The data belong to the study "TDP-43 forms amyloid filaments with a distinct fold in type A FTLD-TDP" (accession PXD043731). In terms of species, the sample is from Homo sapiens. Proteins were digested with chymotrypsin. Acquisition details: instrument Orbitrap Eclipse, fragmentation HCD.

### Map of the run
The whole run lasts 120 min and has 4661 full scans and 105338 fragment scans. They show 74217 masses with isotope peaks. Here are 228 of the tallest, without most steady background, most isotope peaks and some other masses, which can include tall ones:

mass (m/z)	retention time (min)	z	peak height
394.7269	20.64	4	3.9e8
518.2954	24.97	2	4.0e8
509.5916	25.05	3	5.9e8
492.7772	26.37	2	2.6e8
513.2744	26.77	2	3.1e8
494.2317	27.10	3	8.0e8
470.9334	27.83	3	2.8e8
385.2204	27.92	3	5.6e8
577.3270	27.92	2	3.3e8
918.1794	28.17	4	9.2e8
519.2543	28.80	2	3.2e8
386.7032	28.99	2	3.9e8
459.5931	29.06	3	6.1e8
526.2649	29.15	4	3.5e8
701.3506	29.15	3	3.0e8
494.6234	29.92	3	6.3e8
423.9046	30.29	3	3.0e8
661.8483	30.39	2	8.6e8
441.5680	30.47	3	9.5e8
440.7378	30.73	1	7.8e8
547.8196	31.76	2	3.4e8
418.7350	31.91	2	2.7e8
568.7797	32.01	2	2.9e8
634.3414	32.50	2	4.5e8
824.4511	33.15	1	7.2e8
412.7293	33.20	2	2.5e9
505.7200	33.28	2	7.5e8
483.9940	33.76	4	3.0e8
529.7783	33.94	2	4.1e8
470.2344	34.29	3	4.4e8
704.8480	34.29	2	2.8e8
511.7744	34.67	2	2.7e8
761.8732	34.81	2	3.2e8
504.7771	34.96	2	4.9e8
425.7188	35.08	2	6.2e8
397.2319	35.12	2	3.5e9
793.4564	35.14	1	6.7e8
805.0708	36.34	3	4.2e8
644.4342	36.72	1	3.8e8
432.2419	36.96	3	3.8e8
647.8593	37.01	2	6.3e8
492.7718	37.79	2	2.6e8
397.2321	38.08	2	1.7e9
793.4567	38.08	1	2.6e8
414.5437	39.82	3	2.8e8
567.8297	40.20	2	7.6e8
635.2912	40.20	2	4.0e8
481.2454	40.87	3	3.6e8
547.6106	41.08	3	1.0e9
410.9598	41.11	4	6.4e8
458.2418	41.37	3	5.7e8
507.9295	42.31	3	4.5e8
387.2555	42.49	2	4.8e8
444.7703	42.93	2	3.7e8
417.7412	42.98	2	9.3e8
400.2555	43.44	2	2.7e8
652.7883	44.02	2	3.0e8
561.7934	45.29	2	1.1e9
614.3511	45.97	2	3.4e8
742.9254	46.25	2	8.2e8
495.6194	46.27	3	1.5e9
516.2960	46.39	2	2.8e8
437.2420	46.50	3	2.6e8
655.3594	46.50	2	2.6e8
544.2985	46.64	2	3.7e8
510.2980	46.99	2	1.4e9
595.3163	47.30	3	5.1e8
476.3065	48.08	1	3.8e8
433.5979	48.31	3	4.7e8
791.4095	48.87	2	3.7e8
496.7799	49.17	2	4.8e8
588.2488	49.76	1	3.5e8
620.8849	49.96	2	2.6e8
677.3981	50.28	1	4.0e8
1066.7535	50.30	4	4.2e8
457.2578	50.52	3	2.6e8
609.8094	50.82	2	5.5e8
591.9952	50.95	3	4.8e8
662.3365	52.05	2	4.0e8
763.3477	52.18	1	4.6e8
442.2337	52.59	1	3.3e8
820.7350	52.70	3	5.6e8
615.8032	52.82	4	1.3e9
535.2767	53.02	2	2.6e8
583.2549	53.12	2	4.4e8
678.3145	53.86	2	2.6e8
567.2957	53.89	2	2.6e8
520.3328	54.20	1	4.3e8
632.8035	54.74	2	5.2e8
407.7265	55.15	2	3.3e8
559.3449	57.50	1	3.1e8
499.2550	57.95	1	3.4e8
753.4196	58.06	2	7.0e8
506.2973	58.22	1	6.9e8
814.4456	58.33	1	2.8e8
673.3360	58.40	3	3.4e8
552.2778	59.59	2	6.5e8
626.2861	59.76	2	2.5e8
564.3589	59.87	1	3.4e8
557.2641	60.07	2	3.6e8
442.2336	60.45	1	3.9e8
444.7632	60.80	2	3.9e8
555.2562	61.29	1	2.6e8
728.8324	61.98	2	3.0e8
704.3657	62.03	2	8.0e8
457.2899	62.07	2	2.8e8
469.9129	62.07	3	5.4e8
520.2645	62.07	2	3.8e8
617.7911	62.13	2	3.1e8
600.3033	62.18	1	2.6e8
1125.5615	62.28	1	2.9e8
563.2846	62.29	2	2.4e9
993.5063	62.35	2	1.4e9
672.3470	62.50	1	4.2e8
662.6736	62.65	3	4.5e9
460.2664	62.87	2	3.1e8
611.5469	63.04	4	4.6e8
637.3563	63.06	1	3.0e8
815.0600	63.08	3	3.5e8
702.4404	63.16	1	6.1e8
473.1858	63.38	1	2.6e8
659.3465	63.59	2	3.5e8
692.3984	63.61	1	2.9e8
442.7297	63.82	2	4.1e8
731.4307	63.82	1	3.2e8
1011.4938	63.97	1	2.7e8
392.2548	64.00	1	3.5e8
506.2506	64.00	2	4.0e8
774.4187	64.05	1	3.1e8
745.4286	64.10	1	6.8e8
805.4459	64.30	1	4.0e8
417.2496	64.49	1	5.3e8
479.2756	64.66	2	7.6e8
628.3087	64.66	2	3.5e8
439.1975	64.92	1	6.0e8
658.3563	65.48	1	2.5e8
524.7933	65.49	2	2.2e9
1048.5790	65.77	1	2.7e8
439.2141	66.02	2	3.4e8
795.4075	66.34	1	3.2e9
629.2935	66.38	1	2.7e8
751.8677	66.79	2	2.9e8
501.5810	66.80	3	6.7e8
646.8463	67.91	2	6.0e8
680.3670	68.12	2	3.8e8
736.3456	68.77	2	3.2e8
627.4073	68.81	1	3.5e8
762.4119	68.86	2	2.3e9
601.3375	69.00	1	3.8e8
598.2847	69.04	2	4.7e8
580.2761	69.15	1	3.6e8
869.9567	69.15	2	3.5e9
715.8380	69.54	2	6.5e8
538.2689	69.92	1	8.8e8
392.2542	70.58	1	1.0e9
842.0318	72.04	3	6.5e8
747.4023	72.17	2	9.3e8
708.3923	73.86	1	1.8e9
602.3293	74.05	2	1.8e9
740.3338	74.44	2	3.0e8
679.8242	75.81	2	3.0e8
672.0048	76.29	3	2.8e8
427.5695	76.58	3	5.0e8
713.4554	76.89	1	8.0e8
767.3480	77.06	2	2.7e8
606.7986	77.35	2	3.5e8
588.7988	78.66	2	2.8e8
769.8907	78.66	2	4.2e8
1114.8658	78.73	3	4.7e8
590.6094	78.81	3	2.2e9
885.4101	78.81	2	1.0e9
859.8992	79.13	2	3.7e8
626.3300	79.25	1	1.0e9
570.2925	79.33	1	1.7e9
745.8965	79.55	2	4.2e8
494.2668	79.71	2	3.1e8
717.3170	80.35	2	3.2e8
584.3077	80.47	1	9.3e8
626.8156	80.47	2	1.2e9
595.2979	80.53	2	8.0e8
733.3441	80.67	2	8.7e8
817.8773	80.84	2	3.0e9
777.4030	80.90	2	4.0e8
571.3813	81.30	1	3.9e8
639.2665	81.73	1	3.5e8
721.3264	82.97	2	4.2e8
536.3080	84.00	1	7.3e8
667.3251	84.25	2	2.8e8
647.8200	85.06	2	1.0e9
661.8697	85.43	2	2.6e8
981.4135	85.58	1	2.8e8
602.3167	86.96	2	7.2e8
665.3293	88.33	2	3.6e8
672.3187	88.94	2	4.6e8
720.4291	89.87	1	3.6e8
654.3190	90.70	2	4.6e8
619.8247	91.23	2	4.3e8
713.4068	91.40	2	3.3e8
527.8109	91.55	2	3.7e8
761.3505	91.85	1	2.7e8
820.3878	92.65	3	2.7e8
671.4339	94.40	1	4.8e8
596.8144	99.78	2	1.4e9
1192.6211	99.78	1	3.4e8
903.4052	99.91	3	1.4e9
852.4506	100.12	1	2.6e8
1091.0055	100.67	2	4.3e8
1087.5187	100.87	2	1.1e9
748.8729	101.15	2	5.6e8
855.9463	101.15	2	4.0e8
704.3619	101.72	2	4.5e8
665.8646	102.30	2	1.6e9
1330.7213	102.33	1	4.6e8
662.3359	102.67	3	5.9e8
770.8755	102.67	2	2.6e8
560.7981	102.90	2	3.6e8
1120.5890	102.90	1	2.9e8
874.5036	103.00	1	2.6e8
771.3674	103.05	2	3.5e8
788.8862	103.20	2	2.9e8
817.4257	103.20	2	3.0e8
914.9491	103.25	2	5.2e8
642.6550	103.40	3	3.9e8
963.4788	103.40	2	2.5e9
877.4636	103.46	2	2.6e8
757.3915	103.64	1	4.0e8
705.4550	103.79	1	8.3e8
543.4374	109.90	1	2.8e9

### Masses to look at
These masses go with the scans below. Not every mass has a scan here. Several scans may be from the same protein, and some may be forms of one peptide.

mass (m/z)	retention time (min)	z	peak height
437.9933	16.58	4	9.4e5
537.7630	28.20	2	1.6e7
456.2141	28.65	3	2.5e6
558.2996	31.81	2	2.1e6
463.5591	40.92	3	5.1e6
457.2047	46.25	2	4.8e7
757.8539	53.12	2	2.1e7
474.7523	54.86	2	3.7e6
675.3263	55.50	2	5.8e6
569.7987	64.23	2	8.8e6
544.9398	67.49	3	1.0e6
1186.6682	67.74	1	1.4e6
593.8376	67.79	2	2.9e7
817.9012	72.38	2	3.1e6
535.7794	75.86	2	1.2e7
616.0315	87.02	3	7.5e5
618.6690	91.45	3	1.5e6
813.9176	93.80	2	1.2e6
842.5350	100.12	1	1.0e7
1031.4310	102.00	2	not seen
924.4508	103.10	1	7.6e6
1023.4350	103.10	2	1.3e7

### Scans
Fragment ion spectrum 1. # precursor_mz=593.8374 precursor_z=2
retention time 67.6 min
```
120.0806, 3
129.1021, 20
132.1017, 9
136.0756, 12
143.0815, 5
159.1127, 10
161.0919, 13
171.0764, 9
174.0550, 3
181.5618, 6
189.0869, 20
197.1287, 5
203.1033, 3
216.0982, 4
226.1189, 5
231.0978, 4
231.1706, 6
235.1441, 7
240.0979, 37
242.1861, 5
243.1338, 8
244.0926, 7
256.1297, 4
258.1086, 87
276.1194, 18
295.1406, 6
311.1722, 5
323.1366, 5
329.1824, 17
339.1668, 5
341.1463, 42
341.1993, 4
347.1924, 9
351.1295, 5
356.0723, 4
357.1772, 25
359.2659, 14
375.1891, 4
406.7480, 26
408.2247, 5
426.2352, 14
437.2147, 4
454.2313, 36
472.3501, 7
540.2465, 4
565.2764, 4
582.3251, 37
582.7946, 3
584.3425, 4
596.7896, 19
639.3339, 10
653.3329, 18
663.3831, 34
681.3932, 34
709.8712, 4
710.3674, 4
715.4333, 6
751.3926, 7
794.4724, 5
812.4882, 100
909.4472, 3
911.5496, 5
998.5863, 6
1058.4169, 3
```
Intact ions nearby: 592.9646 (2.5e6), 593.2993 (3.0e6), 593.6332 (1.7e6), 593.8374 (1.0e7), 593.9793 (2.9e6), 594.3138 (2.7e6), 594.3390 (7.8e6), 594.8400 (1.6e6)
Proposed peptide: TSSVPGADIKVL
P(correct): 99%
Peaks accounted for: {"132.10": "y1", "161.09": "a2", "171.08": "b2-18", "189.09": "b2", "197.13": "internal-VP", "226.12": "internal-PGA", "231.17": "y2", "242.19": "internal-IK", "244.09": "internal-GAD", "258.11": "b3-18", "276.12": "b3", "341.15": "internal-PGAD", "347.19": "a4", "357.18": "b4-18", "359.27": "y3", "375.19": "b4", "406.75": "y8^2+", "454.23": "b5-18", "472.35": "y4", "582.33": "internal-PGADIK", "715.43": "y7", "794.47": "y8-18", "812.49": "y8", "911.55": "y9", "998.59": "y10"}

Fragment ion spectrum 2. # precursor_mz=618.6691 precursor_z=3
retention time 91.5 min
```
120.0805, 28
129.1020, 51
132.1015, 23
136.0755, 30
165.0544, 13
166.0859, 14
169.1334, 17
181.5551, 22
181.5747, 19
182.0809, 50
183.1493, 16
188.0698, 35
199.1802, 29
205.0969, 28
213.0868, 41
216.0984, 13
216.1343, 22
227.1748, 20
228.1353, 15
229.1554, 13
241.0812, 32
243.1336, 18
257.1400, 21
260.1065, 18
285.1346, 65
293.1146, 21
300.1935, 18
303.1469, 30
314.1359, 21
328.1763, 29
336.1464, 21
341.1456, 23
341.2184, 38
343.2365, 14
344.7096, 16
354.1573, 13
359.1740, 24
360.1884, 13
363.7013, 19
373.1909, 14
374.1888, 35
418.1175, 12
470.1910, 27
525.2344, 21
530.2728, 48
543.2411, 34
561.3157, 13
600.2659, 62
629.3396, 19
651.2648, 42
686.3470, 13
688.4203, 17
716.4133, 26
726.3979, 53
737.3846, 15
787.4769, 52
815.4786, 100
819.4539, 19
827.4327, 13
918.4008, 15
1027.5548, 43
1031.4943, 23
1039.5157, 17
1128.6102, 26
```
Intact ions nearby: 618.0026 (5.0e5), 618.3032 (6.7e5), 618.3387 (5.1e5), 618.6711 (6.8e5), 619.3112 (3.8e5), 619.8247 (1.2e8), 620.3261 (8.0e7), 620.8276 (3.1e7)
Proposed peptide: LIERGFVPDTPVGVAHF
P(correct): 99%
Peaks accounted for: {"120.08": "imm(F)", "166.09": "y1", "199.18": "a2", "227.17": "b2", "228.14": "internal-GVA", "285.13": "y2-18", "303.15": "y2", "314.14": "internal-PDT", "363.70": "y7^2+", "374.19": "y3", "530.27": "y5", "561.32": "internal-PVGVAH", "629.34": "y6", "716.41": "b6", "726.40": "y7", "815.48": "b7", "827.43": "y8", "1027.55": "b9", "1039.52": "y10", "1128.61": "b10"}

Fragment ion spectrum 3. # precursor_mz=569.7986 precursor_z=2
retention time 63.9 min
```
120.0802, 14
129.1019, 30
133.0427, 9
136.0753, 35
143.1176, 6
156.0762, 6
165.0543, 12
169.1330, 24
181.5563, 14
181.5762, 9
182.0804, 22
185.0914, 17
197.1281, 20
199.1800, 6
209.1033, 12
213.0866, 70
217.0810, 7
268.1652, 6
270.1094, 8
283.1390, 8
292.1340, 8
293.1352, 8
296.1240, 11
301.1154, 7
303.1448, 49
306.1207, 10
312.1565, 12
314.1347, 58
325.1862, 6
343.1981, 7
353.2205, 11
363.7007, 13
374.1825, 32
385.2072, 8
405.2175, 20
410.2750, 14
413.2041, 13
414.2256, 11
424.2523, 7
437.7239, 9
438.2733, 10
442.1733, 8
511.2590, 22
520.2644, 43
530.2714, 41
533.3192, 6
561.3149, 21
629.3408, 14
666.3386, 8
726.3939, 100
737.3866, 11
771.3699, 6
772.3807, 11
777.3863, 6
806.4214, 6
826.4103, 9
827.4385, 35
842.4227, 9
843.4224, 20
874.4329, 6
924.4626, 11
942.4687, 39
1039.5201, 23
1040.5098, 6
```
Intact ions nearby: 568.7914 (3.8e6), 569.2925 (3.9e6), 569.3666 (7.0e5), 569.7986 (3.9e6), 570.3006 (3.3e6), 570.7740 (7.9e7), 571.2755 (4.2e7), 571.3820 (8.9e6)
Compared with scan 2, the neutral mass is about 715.40 Da lighter. Recurring here: that scan's y2, y3, y5, y6, y7, y7^2+, y8 and y10. Moved by the same mass: that scan's b9 to 312.16 (b3 here), b10 to 413.20 (b4 here).
Proposed peptide: VPDTPVGVAHF
P(correct): 99%
Peaks accounted for: {"120.08": "imm(F)", "169.13": "a2", "185.09": "internal-PD-28", "197.13": "b2", "209.10": "internal-AH", "213.09": "internal-PD", "217.08": "internal-DT", "296.12": "internal-PDT-18", "303.14": "y2", "312.16": "b3", "314.13": "internal-PDT", "353.22": "internal-PVGV", "363.70": "y7^2+", "374.18": "y3", "385.21": "a4", "405.22": "y8-18^2+", "413.20": "b4", "414.23": "y8^2+", "424.25": "internal-PVGVA", "511.26": "y10-18^2+", "520.26": "y10^2+", "530.27": "y5", "561.31": "internal-PVGVAH", "629.34": "y6", "666.34": "b7", "726.39": "y7", "827.44": "y8", "924.46": "y9-18", "942.47": "y9", "1039.52": "y10"}

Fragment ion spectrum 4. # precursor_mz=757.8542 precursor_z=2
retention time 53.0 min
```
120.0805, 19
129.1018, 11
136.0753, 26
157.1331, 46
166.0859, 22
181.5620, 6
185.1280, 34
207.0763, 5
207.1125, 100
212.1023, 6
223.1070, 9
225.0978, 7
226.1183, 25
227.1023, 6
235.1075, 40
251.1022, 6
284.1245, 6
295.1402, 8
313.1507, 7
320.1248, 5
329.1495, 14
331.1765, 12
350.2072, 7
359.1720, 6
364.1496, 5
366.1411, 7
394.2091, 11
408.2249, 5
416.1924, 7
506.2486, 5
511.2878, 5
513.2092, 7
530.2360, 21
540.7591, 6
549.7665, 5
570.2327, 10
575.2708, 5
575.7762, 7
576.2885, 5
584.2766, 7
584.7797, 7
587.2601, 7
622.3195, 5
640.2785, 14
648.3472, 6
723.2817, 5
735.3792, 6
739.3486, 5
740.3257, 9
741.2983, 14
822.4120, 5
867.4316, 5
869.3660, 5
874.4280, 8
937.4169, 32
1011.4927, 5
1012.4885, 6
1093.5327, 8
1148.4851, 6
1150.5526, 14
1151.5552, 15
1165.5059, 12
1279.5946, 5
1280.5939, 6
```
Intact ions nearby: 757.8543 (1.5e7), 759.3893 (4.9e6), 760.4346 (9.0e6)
Proposed peptide: SFEGPEKVHSSYF with an M+1 precursor
P(correct): 99%
Peaks accounted for: {"120.08": "imm(F)", "136.08": "imm(Y)", "166.09": "y1", "207.11": "a2", "223.11": "internal-SY-28", "225.10": "internal-HS", "227.10": "internal-PE", "235.11": "b2", "251.10": "internal-SY", "284.12": "internal-EGP", "329.15": "y2", "364.15": "b3", "506.25": "b9^2+", "540.76": "b10-18^2+", "549.77": "b10^2+", "575.78": "y10^2+", "584.28": "b11-18^2+", "584.78": "b11-18^2+ M+1", "640.28": "y5", "739.35": "y6", "867.43": "y7", "874.43": "b8", "1011.49": "b9", "1012.49": "b9 M+1", "1093.53": "y9", "1150.55": "y10", "1151.56": "y10 M+1", "1279.59": "y11", "1280.59": "y11 M+1"}

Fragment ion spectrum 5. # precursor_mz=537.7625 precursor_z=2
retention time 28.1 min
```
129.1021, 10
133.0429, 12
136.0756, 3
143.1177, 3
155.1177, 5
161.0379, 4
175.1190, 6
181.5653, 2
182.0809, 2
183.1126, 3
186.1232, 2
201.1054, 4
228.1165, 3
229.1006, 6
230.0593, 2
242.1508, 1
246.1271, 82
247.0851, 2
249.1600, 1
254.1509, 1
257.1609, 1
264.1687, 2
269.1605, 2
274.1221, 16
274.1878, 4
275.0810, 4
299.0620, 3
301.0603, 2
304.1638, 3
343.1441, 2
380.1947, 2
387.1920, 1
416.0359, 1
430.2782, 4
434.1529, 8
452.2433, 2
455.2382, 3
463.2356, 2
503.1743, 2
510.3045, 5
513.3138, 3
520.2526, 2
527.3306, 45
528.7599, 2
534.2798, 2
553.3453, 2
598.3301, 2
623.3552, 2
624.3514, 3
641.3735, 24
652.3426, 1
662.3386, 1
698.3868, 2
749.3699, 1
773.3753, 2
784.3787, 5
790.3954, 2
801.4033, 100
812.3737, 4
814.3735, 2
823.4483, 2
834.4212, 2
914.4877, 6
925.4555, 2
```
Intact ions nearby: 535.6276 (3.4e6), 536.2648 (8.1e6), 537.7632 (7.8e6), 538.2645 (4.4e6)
Proposed peptide: C(cam)IC(cam)NPGVVR
P(correct): 99%
Peaks accounted for: {"133.04": "a1", "175.12": "y1", "246.13": "a2", "247.09": "internal-C(cam)N-28", "254.15": "internal-PGV", "257.16": "y2-17", "264.17": "y5^2+", "274.12": "b2", "274.19": "y2", "275.08": "internal-C(cam)N", "430.28": "y4", "434.15": "b3", "510.30": "y5-17", "527.33": "y5", "528.76": "precursor-18^2+", "624.35": "y6-17", "641.37": "y6", "784.38": "y7-17", "801.40": "y7", "914.49": "y8"}

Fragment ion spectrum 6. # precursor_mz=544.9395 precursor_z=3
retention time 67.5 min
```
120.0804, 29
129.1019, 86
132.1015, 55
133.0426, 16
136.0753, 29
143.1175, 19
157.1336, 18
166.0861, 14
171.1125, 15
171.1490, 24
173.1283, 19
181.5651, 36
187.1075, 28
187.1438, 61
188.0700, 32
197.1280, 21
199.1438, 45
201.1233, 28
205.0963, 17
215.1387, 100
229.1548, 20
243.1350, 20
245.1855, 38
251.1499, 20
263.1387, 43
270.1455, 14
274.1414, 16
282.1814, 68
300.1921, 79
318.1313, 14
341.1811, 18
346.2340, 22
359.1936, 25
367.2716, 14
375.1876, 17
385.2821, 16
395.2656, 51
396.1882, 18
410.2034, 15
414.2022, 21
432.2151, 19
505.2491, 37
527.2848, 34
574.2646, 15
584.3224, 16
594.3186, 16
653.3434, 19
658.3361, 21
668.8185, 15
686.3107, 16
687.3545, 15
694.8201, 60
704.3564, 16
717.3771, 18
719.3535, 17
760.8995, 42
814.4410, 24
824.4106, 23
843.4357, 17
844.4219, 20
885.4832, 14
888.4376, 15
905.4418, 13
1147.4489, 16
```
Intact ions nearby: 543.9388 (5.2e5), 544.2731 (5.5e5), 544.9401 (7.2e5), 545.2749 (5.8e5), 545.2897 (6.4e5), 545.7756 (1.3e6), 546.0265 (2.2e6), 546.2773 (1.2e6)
Proposed peptide: KIC(cam)GDIHGQYTDLL
P(correct): 90%
Peaks accounted for: {"132.10": "y1", "133.04": "imm(C(cam))", "136.08": "imm(Y)", "245.19": "y2", "432.22": "b8-18^2+", "505.25": "b9^2+", "574.26": "b5", "686.31": "b12-17^2+", "687.35": "b6", "694.82": "b12^2+", "824.41": "b7"}

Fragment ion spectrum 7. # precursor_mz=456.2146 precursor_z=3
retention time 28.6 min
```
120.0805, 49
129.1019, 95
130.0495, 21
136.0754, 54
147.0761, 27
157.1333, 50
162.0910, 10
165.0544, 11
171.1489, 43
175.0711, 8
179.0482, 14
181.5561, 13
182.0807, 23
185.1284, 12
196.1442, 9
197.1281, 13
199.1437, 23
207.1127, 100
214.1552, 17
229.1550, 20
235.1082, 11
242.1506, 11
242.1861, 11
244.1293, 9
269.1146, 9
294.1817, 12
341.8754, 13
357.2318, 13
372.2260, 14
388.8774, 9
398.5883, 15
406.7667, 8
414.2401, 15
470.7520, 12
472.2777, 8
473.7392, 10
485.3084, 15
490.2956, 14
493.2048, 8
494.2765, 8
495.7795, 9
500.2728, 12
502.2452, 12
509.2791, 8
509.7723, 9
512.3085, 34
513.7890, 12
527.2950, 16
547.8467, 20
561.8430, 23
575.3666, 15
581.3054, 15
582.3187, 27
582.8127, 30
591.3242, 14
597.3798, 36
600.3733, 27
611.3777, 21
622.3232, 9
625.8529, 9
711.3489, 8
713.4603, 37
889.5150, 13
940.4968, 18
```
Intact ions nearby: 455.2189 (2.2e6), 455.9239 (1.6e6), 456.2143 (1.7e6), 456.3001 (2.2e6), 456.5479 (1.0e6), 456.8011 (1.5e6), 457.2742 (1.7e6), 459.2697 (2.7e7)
Proposed peptide: SFEGPEKVHSSY
P(correct): 99%
Peaks accounted for: {"120.08": "imm(F)", "136.08": "imm(Y)", "182.08": "y1", "207.11": "a2", "235.11": "b2", "269.11": "y2", "473.74": "y8^2+", "493.20": "y4", "494.28": "internal-EKVH", "502.25": "y9^2+", "591.32": "internal-PEKVH"}

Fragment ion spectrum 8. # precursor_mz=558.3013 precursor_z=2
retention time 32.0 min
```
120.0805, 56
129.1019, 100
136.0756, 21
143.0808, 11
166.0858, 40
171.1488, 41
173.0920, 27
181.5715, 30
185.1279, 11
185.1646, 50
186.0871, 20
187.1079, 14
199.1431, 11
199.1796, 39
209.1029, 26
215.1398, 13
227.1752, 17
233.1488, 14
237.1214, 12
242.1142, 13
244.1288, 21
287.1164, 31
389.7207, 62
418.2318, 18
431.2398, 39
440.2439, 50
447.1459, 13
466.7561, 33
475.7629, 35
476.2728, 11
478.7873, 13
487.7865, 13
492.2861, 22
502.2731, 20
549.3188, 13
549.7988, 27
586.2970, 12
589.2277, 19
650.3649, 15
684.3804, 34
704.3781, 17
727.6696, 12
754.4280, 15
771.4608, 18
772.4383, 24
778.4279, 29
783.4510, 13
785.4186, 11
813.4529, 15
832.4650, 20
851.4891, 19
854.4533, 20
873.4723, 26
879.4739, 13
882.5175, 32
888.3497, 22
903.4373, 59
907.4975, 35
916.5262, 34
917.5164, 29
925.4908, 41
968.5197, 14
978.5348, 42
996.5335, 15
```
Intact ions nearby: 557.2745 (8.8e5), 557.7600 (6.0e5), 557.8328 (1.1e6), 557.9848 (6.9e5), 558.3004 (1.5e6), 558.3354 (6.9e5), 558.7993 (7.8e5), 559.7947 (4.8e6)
Proposed peptide: HAARTIQTAF
P(correct): 99%
Peaks accounted for: {"120.08": "imm(F)", "166.09": "y1", "209.10": "b2", "237.12": "y2", "389.72": "b7^2+", "418.23": "b4-18", "431.24": "b8-18^2+", "440.24": "b8^2+", "466.76": "b9-18^2+", "475.76": "b9^2+", "549.80": "precursor-17^2+", "650.36": "b6", "778.43": "b7", "879.47": "b8", "907.50": "y8", "978.53": "y9"}

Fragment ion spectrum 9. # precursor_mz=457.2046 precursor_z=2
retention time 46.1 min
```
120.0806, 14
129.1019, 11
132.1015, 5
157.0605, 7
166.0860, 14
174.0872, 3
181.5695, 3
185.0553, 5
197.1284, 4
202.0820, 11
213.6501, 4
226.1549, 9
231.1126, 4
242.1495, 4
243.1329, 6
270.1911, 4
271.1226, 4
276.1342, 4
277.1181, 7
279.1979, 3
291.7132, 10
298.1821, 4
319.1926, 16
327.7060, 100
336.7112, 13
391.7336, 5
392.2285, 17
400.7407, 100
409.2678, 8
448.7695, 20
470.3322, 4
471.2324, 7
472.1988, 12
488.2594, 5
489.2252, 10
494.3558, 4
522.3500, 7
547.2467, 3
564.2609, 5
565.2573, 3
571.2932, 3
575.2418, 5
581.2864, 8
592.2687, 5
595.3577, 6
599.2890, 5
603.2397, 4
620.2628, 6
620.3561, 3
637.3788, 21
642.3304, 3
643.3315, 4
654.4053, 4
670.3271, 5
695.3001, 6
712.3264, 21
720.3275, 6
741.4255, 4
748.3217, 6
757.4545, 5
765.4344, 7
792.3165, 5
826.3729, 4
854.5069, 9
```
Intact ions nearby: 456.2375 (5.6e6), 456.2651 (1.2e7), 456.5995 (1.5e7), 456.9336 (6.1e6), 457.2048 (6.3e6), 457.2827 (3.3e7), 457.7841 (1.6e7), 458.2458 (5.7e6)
Proposed peptide: SNMRMQF
P(correct): 99%
Peaks accounted for: {"120.08": "imm(F)", "166.09": "y1", "174.09": "a2", "185.06": "b2-17", "202.08": "b2", "276.13": "y2-18", "277.12": "y2-17", "472.20": "b4-17", "489.23": "b4", "547.25": "internal-MRMQ", "564.26": "y4-17", "581.29": "y4", "592.27": "a5", "603.24": "b5-17", "620.26": "b5", "695.30": "y5-17", "712.33": "y5", "720.33": "a6", "748.32": "b6", "826.37": "y6"}

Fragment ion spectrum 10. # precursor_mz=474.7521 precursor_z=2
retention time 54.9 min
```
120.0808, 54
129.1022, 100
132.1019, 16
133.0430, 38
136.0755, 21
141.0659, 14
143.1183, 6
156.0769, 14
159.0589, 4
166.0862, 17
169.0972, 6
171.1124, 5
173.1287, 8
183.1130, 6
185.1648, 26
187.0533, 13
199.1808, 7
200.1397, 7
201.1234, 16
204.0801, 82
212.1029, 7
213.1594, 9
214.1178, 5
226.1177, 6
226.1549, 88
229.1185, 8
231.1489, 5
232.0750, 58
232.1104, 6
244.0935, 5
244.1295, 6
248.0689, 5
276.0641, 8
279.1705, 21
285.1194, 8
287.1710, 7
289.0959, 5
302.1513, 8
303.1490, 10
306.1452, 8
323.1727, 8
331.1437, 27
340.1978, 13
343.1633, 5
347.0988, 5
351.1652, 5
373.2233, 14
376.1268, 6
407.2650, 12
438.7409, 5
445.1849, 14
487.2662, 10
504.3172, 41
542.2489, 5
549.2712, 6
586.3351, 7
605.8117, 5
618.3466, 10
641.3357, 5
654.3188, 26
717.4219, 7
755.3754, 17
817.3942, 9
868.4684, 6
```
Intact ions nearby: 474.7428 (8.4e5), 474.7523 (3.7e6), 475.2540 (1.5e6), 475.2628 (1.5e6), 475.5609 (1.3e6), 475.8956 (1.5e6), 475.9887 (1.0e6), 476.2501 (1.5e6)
Proposed peptide: C(cam)AVNPKFL
P(correct): 99%
Peaks accounted for: {"120.08": "imm(F)", "132.10": "y1", "133.04": "a1", "204.08": "a2", "232.08": "b2", "279.17": "y2", "303.15": "a3", "331.14": "b3", "340.20": "internal-NPK", "373.22": "internal-PKF", "407.27": "y3", "445.18": "b4", "487.27": "internal-NPKF", "504.32": "y4", "717.42": "y6", "817.39": "b7"}

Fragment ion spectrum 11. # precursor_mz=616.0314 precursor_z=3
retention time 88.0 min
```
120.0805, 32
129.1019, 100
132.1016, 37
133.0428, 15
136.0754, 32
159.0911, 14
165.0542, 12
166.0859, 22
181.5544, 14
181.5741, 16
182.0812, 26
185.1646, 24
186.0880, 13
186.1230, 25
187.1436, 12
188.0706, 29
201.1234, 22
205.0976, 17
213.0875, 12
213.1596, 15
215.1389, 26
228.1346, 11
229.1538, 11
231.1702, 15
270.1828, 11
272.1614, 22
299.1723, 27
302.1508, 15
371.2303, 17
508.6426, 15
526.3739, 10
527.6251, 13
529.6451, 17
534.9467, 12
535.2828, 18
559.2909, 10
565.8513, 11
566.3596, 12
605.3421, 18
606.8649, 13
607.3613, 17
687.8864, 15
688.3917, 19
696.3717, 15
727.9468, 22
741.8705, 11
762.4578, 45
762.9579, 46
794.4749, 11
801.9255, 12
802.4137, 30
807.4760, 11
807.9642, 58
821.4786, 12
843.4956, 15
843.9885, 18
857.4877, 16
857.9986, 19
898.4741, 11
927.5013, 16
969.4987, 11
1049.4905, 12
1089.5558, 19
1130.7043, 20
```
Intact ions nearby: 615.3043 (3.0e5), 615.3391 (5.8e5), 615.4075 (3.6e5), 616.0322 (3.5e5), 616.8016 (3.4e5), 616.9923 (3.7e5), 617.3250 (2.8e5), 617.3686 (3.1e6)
Proposed peptide: IVGKKPIGSLHPGLGC(cam)VL with an M+1 precursor
P(correct): 90%
Peaks accounted for: {"132.10": "y1", "133.04": "imm(C(cam))", "185.16": "a2", "213.16": "b2", "228.13": "internal-GLG", "231.17": "y2", "270.18": "b3", "371.23": "internal-IGSL", "526.37": "b5", "565.85": "b11^2+", "605.34": "internal-PIGSLH", "727.95": "b15^2+", "807.96": "b16^2+", "857.49": "b17^2+", "858.00": "y17-17^2+", "1130.70": "b11"}

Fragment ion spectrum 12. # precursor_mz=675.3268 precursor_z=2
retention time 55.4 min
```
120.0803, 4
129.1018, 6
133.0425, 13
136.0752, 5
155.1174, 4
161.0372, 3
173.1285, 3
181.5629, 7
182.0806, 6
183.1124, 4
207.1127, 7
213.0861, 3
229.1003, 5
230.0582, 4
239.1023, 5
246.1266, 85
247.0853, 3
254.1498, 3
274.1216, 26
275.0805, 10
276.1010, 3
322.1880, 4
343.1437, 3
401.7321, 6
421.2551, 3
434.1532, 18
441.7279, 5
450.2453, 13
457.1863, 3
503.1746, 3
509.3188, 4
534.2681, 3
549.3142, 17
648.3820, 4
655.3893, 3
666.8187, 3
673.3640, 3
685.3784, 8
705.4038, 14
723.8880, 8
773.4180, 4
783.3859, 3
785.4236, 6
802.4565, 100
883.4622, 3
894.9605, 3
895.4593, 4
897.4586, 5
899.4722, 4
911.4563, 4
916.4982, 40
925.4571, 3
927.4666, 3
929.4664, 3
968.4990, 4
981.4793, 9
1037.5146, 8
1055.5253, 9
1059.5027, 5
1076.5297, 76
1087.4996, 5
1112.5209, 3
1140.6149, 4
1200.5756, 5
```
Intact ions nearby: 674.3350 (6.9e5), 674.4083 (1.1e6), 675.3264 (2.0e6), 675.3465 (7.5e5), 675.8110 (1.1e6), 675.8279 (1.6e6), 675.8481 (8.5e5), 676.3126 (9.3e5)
Compared with scan 5, this peptide measures about 275.13 Da heavier. Recurring here: that scan's b2 and b3. Moved by the same mass, divided by the ion's charge: that scan's y1 to 450.25 (y3 here), y2 to 549.31 (y4 here), y4 to 705.40 (y6 here), y5 to 802.46 (y7 here), y5^2+ to 401.73 (y7^2+ here).
Proposed peptide: C(cam)IC(cam)NPGVVRQF
P(correct): 98%
Peaks accounted for: {"120.08": "imm(F)", "133.04": "a1", "246.13": "a2", "247.09": "internal-C(cam)N-28", "254.15": "internal-PGV", "274.12": "b2", "275.08": "internal-C(cam)N", "401.73": "y7^2+", "434.15": "b3", "450.25": "y3", "509.32": "internal-PGVVR", "549.31": "y4", "648.38": "y5", "666.82": "precursor-17^2+", "705.40": "y6", "785.42": "y7-17", "802.46": "y7", "899.47": "y8-17", "916.50": "y8", "1059.50": "y9-17", "1076.53": "y9"}

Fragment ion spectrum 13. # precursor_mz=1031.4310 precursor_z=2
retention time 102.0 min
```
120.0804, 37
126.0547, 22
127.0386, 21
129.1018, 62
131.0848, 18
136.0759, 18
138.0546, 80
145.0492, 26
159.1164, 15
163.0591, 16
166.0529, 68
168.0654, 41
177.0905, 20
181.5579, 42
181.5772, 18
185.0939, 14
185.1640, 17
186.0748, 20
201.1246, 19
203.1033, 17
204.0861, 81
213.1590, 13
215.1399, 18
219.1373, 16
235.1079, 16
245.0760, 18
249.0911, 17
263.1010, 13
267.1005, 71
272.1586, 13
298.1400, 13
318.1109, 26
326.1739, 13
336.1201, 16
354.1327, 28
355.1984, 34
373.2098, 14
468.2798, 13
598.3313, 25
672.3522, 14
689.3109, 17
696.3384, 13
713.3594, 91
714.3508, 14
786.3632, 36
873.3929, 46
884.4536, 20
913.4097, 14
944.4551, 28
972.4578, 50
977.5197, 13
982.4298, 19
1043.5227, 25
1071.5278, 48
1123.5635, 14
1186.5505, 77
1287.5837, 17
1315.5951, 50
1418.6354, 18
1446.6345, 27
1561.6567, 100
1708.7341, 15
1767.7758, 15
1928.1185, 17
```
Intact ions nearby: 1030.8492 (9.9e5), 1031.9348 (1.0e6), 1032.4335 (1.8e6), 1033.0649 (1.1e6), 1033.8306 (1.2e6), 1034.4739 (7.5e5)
Proposed peptide: NRDVLDC(cam)VVDEMDFSTM(ox)
P(correct): 99%
Peaks accounted for: {"120.08": "imm(F)", "166.05": "y1", "185.16": "internal-VL-28", "203.10": "y2-64", "213.16": "internal-VL", "235.11": "internal-FS", "245.08": "internal-DE", "249.09": "y2-18", "263.10": "internal-DF", "267.10": "y2", "336.12": "y3-18", "354.13": "y3", "598.33": "b5", "696.34": "b6-17", "713.36": "b6", "873.39": "b7", "972.46": "b8", "1071.53": "b9", "1186.55": "b10", "1315.60": "b11", "1418.64": "a12", "1446.63": "b12", "1561.66": "b13", "1708.73": "b14"}

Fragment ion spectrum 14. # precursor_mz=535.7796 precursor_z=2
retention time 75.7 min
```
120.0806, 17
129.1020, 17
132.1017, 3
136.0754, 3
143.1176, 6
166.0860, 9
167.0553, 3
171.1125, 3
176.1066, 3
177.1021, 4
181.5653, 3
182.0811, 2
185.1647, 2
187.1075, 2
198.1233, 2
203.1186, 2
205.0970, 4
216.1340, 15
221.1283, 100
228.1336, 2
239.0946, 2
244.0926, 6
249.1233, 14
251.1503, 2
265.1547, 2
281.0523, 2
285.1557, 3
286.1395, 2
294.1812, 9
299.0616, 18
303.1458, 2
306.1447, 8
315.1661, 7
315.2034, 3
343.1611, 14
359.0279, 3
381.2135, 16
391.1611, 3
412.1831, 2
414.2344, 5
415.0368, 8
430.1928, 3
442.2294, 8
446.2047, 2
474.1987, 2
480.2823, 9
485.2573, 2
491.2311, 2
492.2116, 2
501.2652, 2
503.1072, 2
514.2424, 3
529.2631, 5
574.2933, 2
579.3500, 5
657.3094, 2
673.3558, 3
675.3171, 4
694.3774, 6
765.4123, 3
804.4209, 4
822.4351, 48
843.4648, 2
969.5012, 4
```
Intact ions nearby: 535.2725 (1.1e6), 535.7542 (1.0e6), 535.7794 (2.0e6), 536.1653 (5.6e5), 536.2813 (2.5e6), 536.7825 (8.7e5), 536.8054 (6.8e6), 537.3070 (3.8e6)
Proposed peptide: TFGADVVSKF
P(correct): 99%
Peaks accounted for: {"120.08": "imm(F)", "166.09": "y1", "177.10": "internal-FG-28", "187.11": "internal-VS", "198.12": "internal-SK-18", "205.10": "internal-FG", "216.13": "internal-SK", "221.13": "a2", "244.09": "internal-GAD", "249.12": "b2", "286.14": "internal-ADV", "294.18": "y2", "306.14": "b3", "315.20": "internal-VSK", "343.16": "internal-GADV", "381.21": "y3", "391.16": "internal-FGAD", "474.20": "b5-18", "480.28": "y4", "485.26": "y9^2+", "492.21": "b5", "579.35": "y5", "694.38": "y6", "765.41": "y7", "804.42": "y8-18", "822.44": "y8", "969.50": "y9"}

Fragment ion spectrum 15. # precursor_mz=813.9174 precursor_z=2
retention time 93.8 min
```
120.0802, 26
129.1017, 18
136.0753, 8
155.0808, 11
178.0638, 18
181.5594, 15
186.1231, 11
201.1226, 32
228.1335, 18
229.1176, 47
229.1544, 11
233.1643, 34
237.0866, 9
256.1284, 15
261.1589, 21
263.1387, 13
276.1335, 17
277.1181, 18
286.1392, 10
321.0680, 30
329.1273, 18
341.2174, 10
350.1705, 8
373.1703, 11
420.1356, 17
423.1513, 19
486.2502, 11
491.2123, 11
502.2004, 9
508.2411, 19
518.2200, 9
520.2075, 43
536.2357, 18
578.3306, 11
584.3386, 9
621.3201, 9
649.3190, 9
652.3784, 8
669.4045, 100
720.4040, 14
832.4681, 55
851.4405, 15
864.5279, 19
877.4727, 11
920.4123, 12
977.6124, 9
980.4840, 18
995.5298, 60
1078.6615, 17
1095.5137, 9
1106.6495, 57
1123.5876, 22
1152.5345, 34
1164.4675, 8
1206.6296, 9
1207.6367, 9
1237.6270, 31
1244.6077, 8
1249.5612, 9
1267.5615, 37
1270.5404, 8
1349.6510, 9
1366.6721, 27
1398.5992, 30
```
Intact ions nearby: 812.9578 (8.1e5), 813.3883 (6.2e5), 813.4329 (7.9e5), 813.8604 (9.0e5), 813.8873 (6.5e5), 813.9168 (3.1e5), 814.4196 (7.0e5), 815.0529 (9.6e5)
Proposed peptide: LFENQYYPNGIRL
P(correct): 99%
Peaks accounted for: {"120.08": "imm(F)", "136.08": "imm(Y)", "233.16": "a2", "261.16": "b2", "652.38": "y6-17", "669.40": "y6", "832.47": "y7", "995.53": "y8", "1123.59": "y9", "1237.63": "y10", "1349.65": "y11-17", "1366.67": "y11"}

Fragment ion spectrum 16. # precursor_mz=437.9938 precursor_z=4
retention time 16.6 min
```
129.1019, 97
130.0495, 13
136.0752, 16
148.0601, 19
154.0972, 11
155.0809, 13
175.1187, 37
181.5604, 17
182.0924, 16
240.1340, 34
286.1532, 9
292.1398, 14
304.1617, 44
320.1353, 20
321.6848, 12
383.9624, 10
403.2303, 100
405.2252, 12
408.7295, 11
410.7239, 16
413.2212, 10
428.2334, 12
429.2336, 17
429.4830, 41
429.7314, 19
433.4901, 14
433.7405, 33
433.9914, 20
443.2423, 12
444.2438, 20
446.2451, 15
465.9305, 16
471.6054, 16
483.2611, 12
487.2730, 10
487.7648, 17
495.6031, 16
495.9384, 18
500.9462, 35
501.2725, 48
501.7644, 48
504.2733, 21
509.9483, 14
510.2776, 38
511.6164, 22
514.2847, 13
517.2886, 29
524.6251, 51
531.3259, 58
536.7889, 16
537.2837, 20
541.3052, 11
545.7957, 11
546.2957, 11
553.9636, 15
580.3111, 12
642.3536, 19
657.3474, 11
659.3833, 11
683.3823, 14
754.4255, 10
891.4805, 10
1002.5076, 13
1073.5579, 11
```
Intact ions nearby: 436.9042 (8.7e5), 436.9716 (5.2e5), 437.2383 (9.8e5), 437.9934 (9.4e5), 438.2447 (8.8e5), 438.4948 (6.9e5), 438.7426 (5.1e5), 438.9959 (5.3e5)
Proposed peptide: QAHIRVQGEAQKVER
P(correct): 99%
Peaks accounted for: {"175.12": "y1", "182.09": "b2-18", "286.15": "y2-18", "304.16": "y2", "320.14": "b3-17", "321.68": "y5-17^2+", "403.23": "y3", "408.73": "b7-17^2+", "433.49": "precursor-18^4+", "433.74": "precursor-17^4+", "433.99": "precursor-17^4+ M+1", "471.61": "y12^3+", "501.27": "b9-18^2+", "501.76": "b9-17^2+", "510.28": "b9^2+", "517.29": "y13^3+", "531.33": "y4", "536.79": "b10-18^2+", "537.28": "b10-17^2+", "545.80": "b10^2+", "546.30": "b10^2+ M+1", "642.35": "y5-17", "659.38": "y5", "1002.51": "b9-17", "1073.56": "b10-17"}

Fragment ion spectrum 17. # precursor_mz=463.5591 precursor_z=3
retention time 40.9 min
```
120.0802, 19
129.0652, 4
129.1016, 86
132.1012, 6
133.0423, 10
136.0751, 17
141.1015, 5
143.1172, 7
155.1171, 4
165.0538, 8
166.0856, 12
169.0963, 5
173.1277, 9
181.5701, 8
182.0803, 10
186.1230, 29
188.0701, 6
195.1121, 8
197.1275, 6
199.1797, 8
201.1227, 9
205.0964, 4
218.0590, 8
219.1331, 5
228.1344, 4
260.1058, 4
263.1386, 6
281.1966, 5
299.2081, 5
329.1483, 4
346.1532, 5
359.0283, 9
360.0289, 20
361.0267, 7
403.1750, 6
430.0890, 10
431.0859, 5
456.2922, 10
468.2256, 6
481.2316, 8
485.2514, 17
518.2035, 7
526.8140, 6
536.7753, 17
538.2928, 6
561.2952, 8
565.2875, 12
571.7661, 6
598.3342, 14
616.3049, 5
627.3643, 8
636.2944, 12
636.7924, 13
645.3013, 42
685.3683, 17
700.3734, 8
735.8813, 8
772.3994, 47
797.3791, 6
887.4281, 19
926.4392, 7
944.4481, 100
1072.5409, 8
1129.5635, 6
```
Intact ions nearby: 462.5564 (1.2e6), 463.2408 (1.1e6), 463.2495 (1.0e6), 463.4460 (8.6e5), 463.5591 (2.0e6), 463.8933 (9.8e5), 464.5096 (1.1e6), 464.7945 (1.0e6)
Proposed peptide: VC(cam)GKGDSSIRYF
P(correct): 99%
Peaks accounted for: {"120.08": "imm(F)", "133.04": "imm(C(cam))", "136.08": "imm(Y)", "166.09": "y1", "173.13": "internal-SI-28", "186.12": "internal-GK", "201.12": "internal-SI", "218.06": "internal-C(cam)G", "260.11": "b2", "329.15": "y2", "346.15": "internal-C(cam)GK", "403.18": "internal-C(cam)GKG", "468.23": "y3-17", "485.25": "y3", "536.78": "y9^2+", "565.29": "y10^2+", "598.33": "y4", "636.29": "y11-18^2+", "636.79": "y11-17^2+", "645.30": "y11^2+", "685.37": "y5", "772.40": "y6", "887.43": "y7", "926.44": "y8-18", "944.45": "y8", "1072.54": "y9", "1129.56": "y10"}

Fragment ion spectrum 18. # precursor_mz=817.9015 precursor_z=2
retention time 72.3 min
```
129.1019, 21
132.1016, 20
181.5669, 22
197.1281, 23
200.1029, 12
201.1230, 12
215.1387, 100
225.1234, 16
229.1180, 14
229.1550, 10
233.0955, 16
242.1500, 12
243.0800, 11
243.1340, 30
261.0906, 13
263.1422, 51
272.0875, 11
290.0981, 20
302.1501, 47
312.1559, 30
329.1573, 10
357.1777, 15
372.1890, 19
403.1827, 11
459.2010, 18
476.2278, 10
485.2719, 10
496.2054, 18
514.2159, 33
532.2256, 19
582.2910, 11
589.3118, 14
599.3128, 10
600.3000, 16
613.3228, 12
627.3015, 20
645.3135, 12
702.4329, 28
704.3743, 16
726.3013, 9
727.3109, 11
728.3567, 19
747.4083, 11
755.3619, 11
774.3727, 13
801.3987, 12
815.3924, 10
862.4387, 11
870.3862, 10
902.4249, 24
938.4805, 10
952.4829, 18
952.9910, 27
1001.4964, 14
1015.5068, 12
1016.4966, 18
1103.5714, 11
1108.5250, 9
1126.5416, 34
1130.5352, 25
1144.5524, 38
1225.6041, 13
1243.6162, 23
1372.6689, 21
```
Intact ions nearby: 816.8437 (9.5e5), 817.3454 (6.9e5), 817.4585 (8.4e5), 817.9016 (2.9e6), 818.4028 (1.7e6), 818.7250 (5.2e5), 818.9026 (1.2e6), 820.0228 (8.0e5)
Proposed peptide: ELSSDLQDKQVEML
P(correct): 99%
Peaks accounted for: {"132.10": "y1", "201.12": "internal-LS", "215.14": "a2", "225.12": "b2-18", "229.12": "internal-DL", "233.10": "internal-EM-28", "242.15": "internal-LQ", "243.08": "internal-EM-18", "243.13": "b2", "261.09": "internal-EM", "263.14": "y2", "272.09": "internal-SSD-18", "290.10": "internal-SSD", "312.16": "b3-18", "357.18": "internal-DLQ", "372.19": "internal-QDK", "403.18": "internal-LSSD", "485.27": "internal-LQDK", "514.22": "b5-18", "532.23": "b5", "627.30": "b6-18", "645.31": "b6", "747.41": "y6", "755.36": "b7-18", "862.44": "y7", "870.39": "b8-18", "1016.50": "b9", "1103.57": "y9", "1126.54": "b10-18", "1144.55": "b10", "1225.60": "b11-18", "1243.62": "b11", "1372.67": "b12"}

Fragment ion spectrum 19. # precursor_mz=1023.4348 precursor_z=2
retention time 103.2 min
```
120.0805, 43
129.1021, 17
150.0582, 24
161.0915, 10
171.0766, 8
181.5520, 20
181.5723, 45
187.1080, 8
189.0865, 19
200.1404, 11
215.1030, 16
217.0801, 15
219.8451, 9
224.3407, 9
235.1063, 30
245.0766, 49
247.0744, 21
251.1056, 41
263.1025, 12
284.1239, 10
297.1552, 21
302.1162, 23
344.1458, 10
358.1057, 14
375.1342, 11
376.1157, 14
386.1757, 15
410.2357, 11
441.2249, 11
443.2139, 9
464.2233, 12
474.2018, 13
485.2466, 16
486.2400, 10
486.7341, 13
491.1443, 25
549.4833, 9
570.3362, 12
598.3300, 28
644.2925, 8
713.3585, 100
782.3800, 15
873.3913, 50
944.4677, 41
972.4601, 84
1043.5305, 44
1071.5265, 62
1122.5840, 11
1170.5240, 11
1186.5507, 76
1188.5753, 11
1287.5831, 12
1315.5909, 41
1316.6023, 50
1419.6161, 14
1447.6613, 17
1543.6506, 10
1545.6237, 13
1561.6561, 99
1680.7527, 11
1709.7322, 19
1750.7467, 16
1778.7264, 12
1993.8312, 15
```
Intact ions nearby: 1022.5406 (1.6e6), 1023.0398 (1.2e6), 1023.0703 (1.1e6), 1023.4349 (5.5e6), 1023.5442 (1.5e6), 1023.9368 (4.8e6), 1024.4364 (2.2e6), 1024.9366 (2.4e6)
Compared with scan 13, this peptide measures about 15.99 Da lighter. Shared peaks include that scan's b5, b6, b7, b8, b9, b10, b11 and b13. Moved by the same mass: scan 13's y1 to 150.06, y2 to 251.11.
Proposed peptide: NRDVLDC(cam)VVDEMDFSTM
P(correct): 99%
Peaks accounted for: {"120.08": "imm(F)", "150.06": "y1", "161.09": "internal-ST-28", "171.08": "internal-ST-18", "187.11": "internal-DV-28", "189.09": "internal-ST", "215.10": "internal-DV", "217.08": "internal-DE-28", "235.11": "internal-FS", "245.08": "internal-DE", "247.07": "internal-MD", "251.11": "y2", "263.10": "internal-DF", "344.15": "internal-VDE", "358.11": "internal-DEM-18", "375.13": "internal-DC(cam)V", "376.12": "internal-DEM", "386.18": "b3", "443.21": "internal-DVLD", "474.20": "internal-DC(cam)VV", "485.25": "b4", "486.73": "b8^2+", "491.14": "internal-DEMD", "570.34": "a5", "598.33": "b5", "713.36": "b6", "873.39": "b7", "972.46": "b8", "1043.53": "a9", "1071.53": "b9", "1186.55": "b10", "1315.59": "b11", "1316.60": "b11 M+1", "1543.65": "b13-18", "1561.66": "b13", "1778.73": "b15-17"}

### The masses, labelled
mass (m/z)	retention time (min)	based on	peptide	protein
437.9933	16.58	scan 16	QAHIRVQGEAQKVER	IQSEC1 (or a close relative)
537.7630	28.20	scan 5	C(cam)IC(cam)NPGVVR	IQSEC1
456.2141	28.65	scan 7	SFEGPEKVHSSY	IQSEC1
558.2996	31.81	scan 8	HAARTIQTAF	IQSEC1
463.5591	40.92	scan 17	VC(cam)GKGDSSIRYF	CORO1B
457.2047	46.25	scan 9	SNMRMQF	IQSEC1 (or a close relative)
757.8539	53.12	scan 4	SFEGPEKVHSSYF with an M+1 precursor	IQSEC1
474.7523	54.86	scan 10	C(cam)AVNPKFL	CORO1B (or a close relative)
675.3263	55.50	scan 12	C(cam)IC(cam)NPGVVRQF	IQSEC1
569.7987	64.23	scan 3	VPDTPVGVAHF	IQSEC1
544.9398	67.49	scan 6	KIC(cam)GDIHGQYTDLL	PPP1CB
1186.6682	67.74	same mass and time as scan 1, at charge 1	TSSVPGADIKVL	IQSEC1
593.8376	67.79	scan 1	TSSVPGADIKVL	IQSEC1
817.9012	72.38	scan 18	ELSSDLQDKQVEML	IQSEC1
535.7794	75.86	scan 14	TFGADVVSKF	PPP1CB
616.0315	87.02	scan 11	IVGKKPIGSLHPGLGC(cam)VL with an M+1 precursor	IQSEC1
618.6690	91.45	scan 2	LIERGFVPDTPVGVAHF	IQSEC1
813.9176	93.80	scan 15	LFENQYYPNGIRL	IQSEC1
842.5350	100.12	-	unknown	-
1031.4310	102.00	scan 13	NRDVLDC(cam)VVDEMDFSTM(ox)	IQSEC1
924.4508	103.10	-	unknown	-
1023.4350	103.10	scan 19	NRDVLDC(cam)VVDEMDFSTM	IQSEC1

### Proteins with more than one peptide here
- Scans 1, 2, 3, 4, 5, 7, 8, 9, 11, 12, 13, 15, 16, 18 and 19: 14 peptides of IQ motif and SEC7 domain-containing protein 1 (IQSEC1, Q6DN90). These scans cover residues 111-124, 136-145, 173-192, 546-562, 586-602, 612-626, 636-646, 729-746 and 815-839 of its 963 residues. 2 of the peptides could also come from a close relative.
- Scans 6 and 14: 2 peptides of Serine/threonine-protein phosphatase PP1-beta catalytic subunit (PPP1CB, P62140). These scans cover residues 59-72 and 225-234 of its 327 residues.
- Scans 10 and 17: 2 peptides of Coronin-1B (CORO1B, Q9BR76). These scans cover residues 41-48 and 284-295 of its 489 residues. 1 of the peptides could also come from a close relative.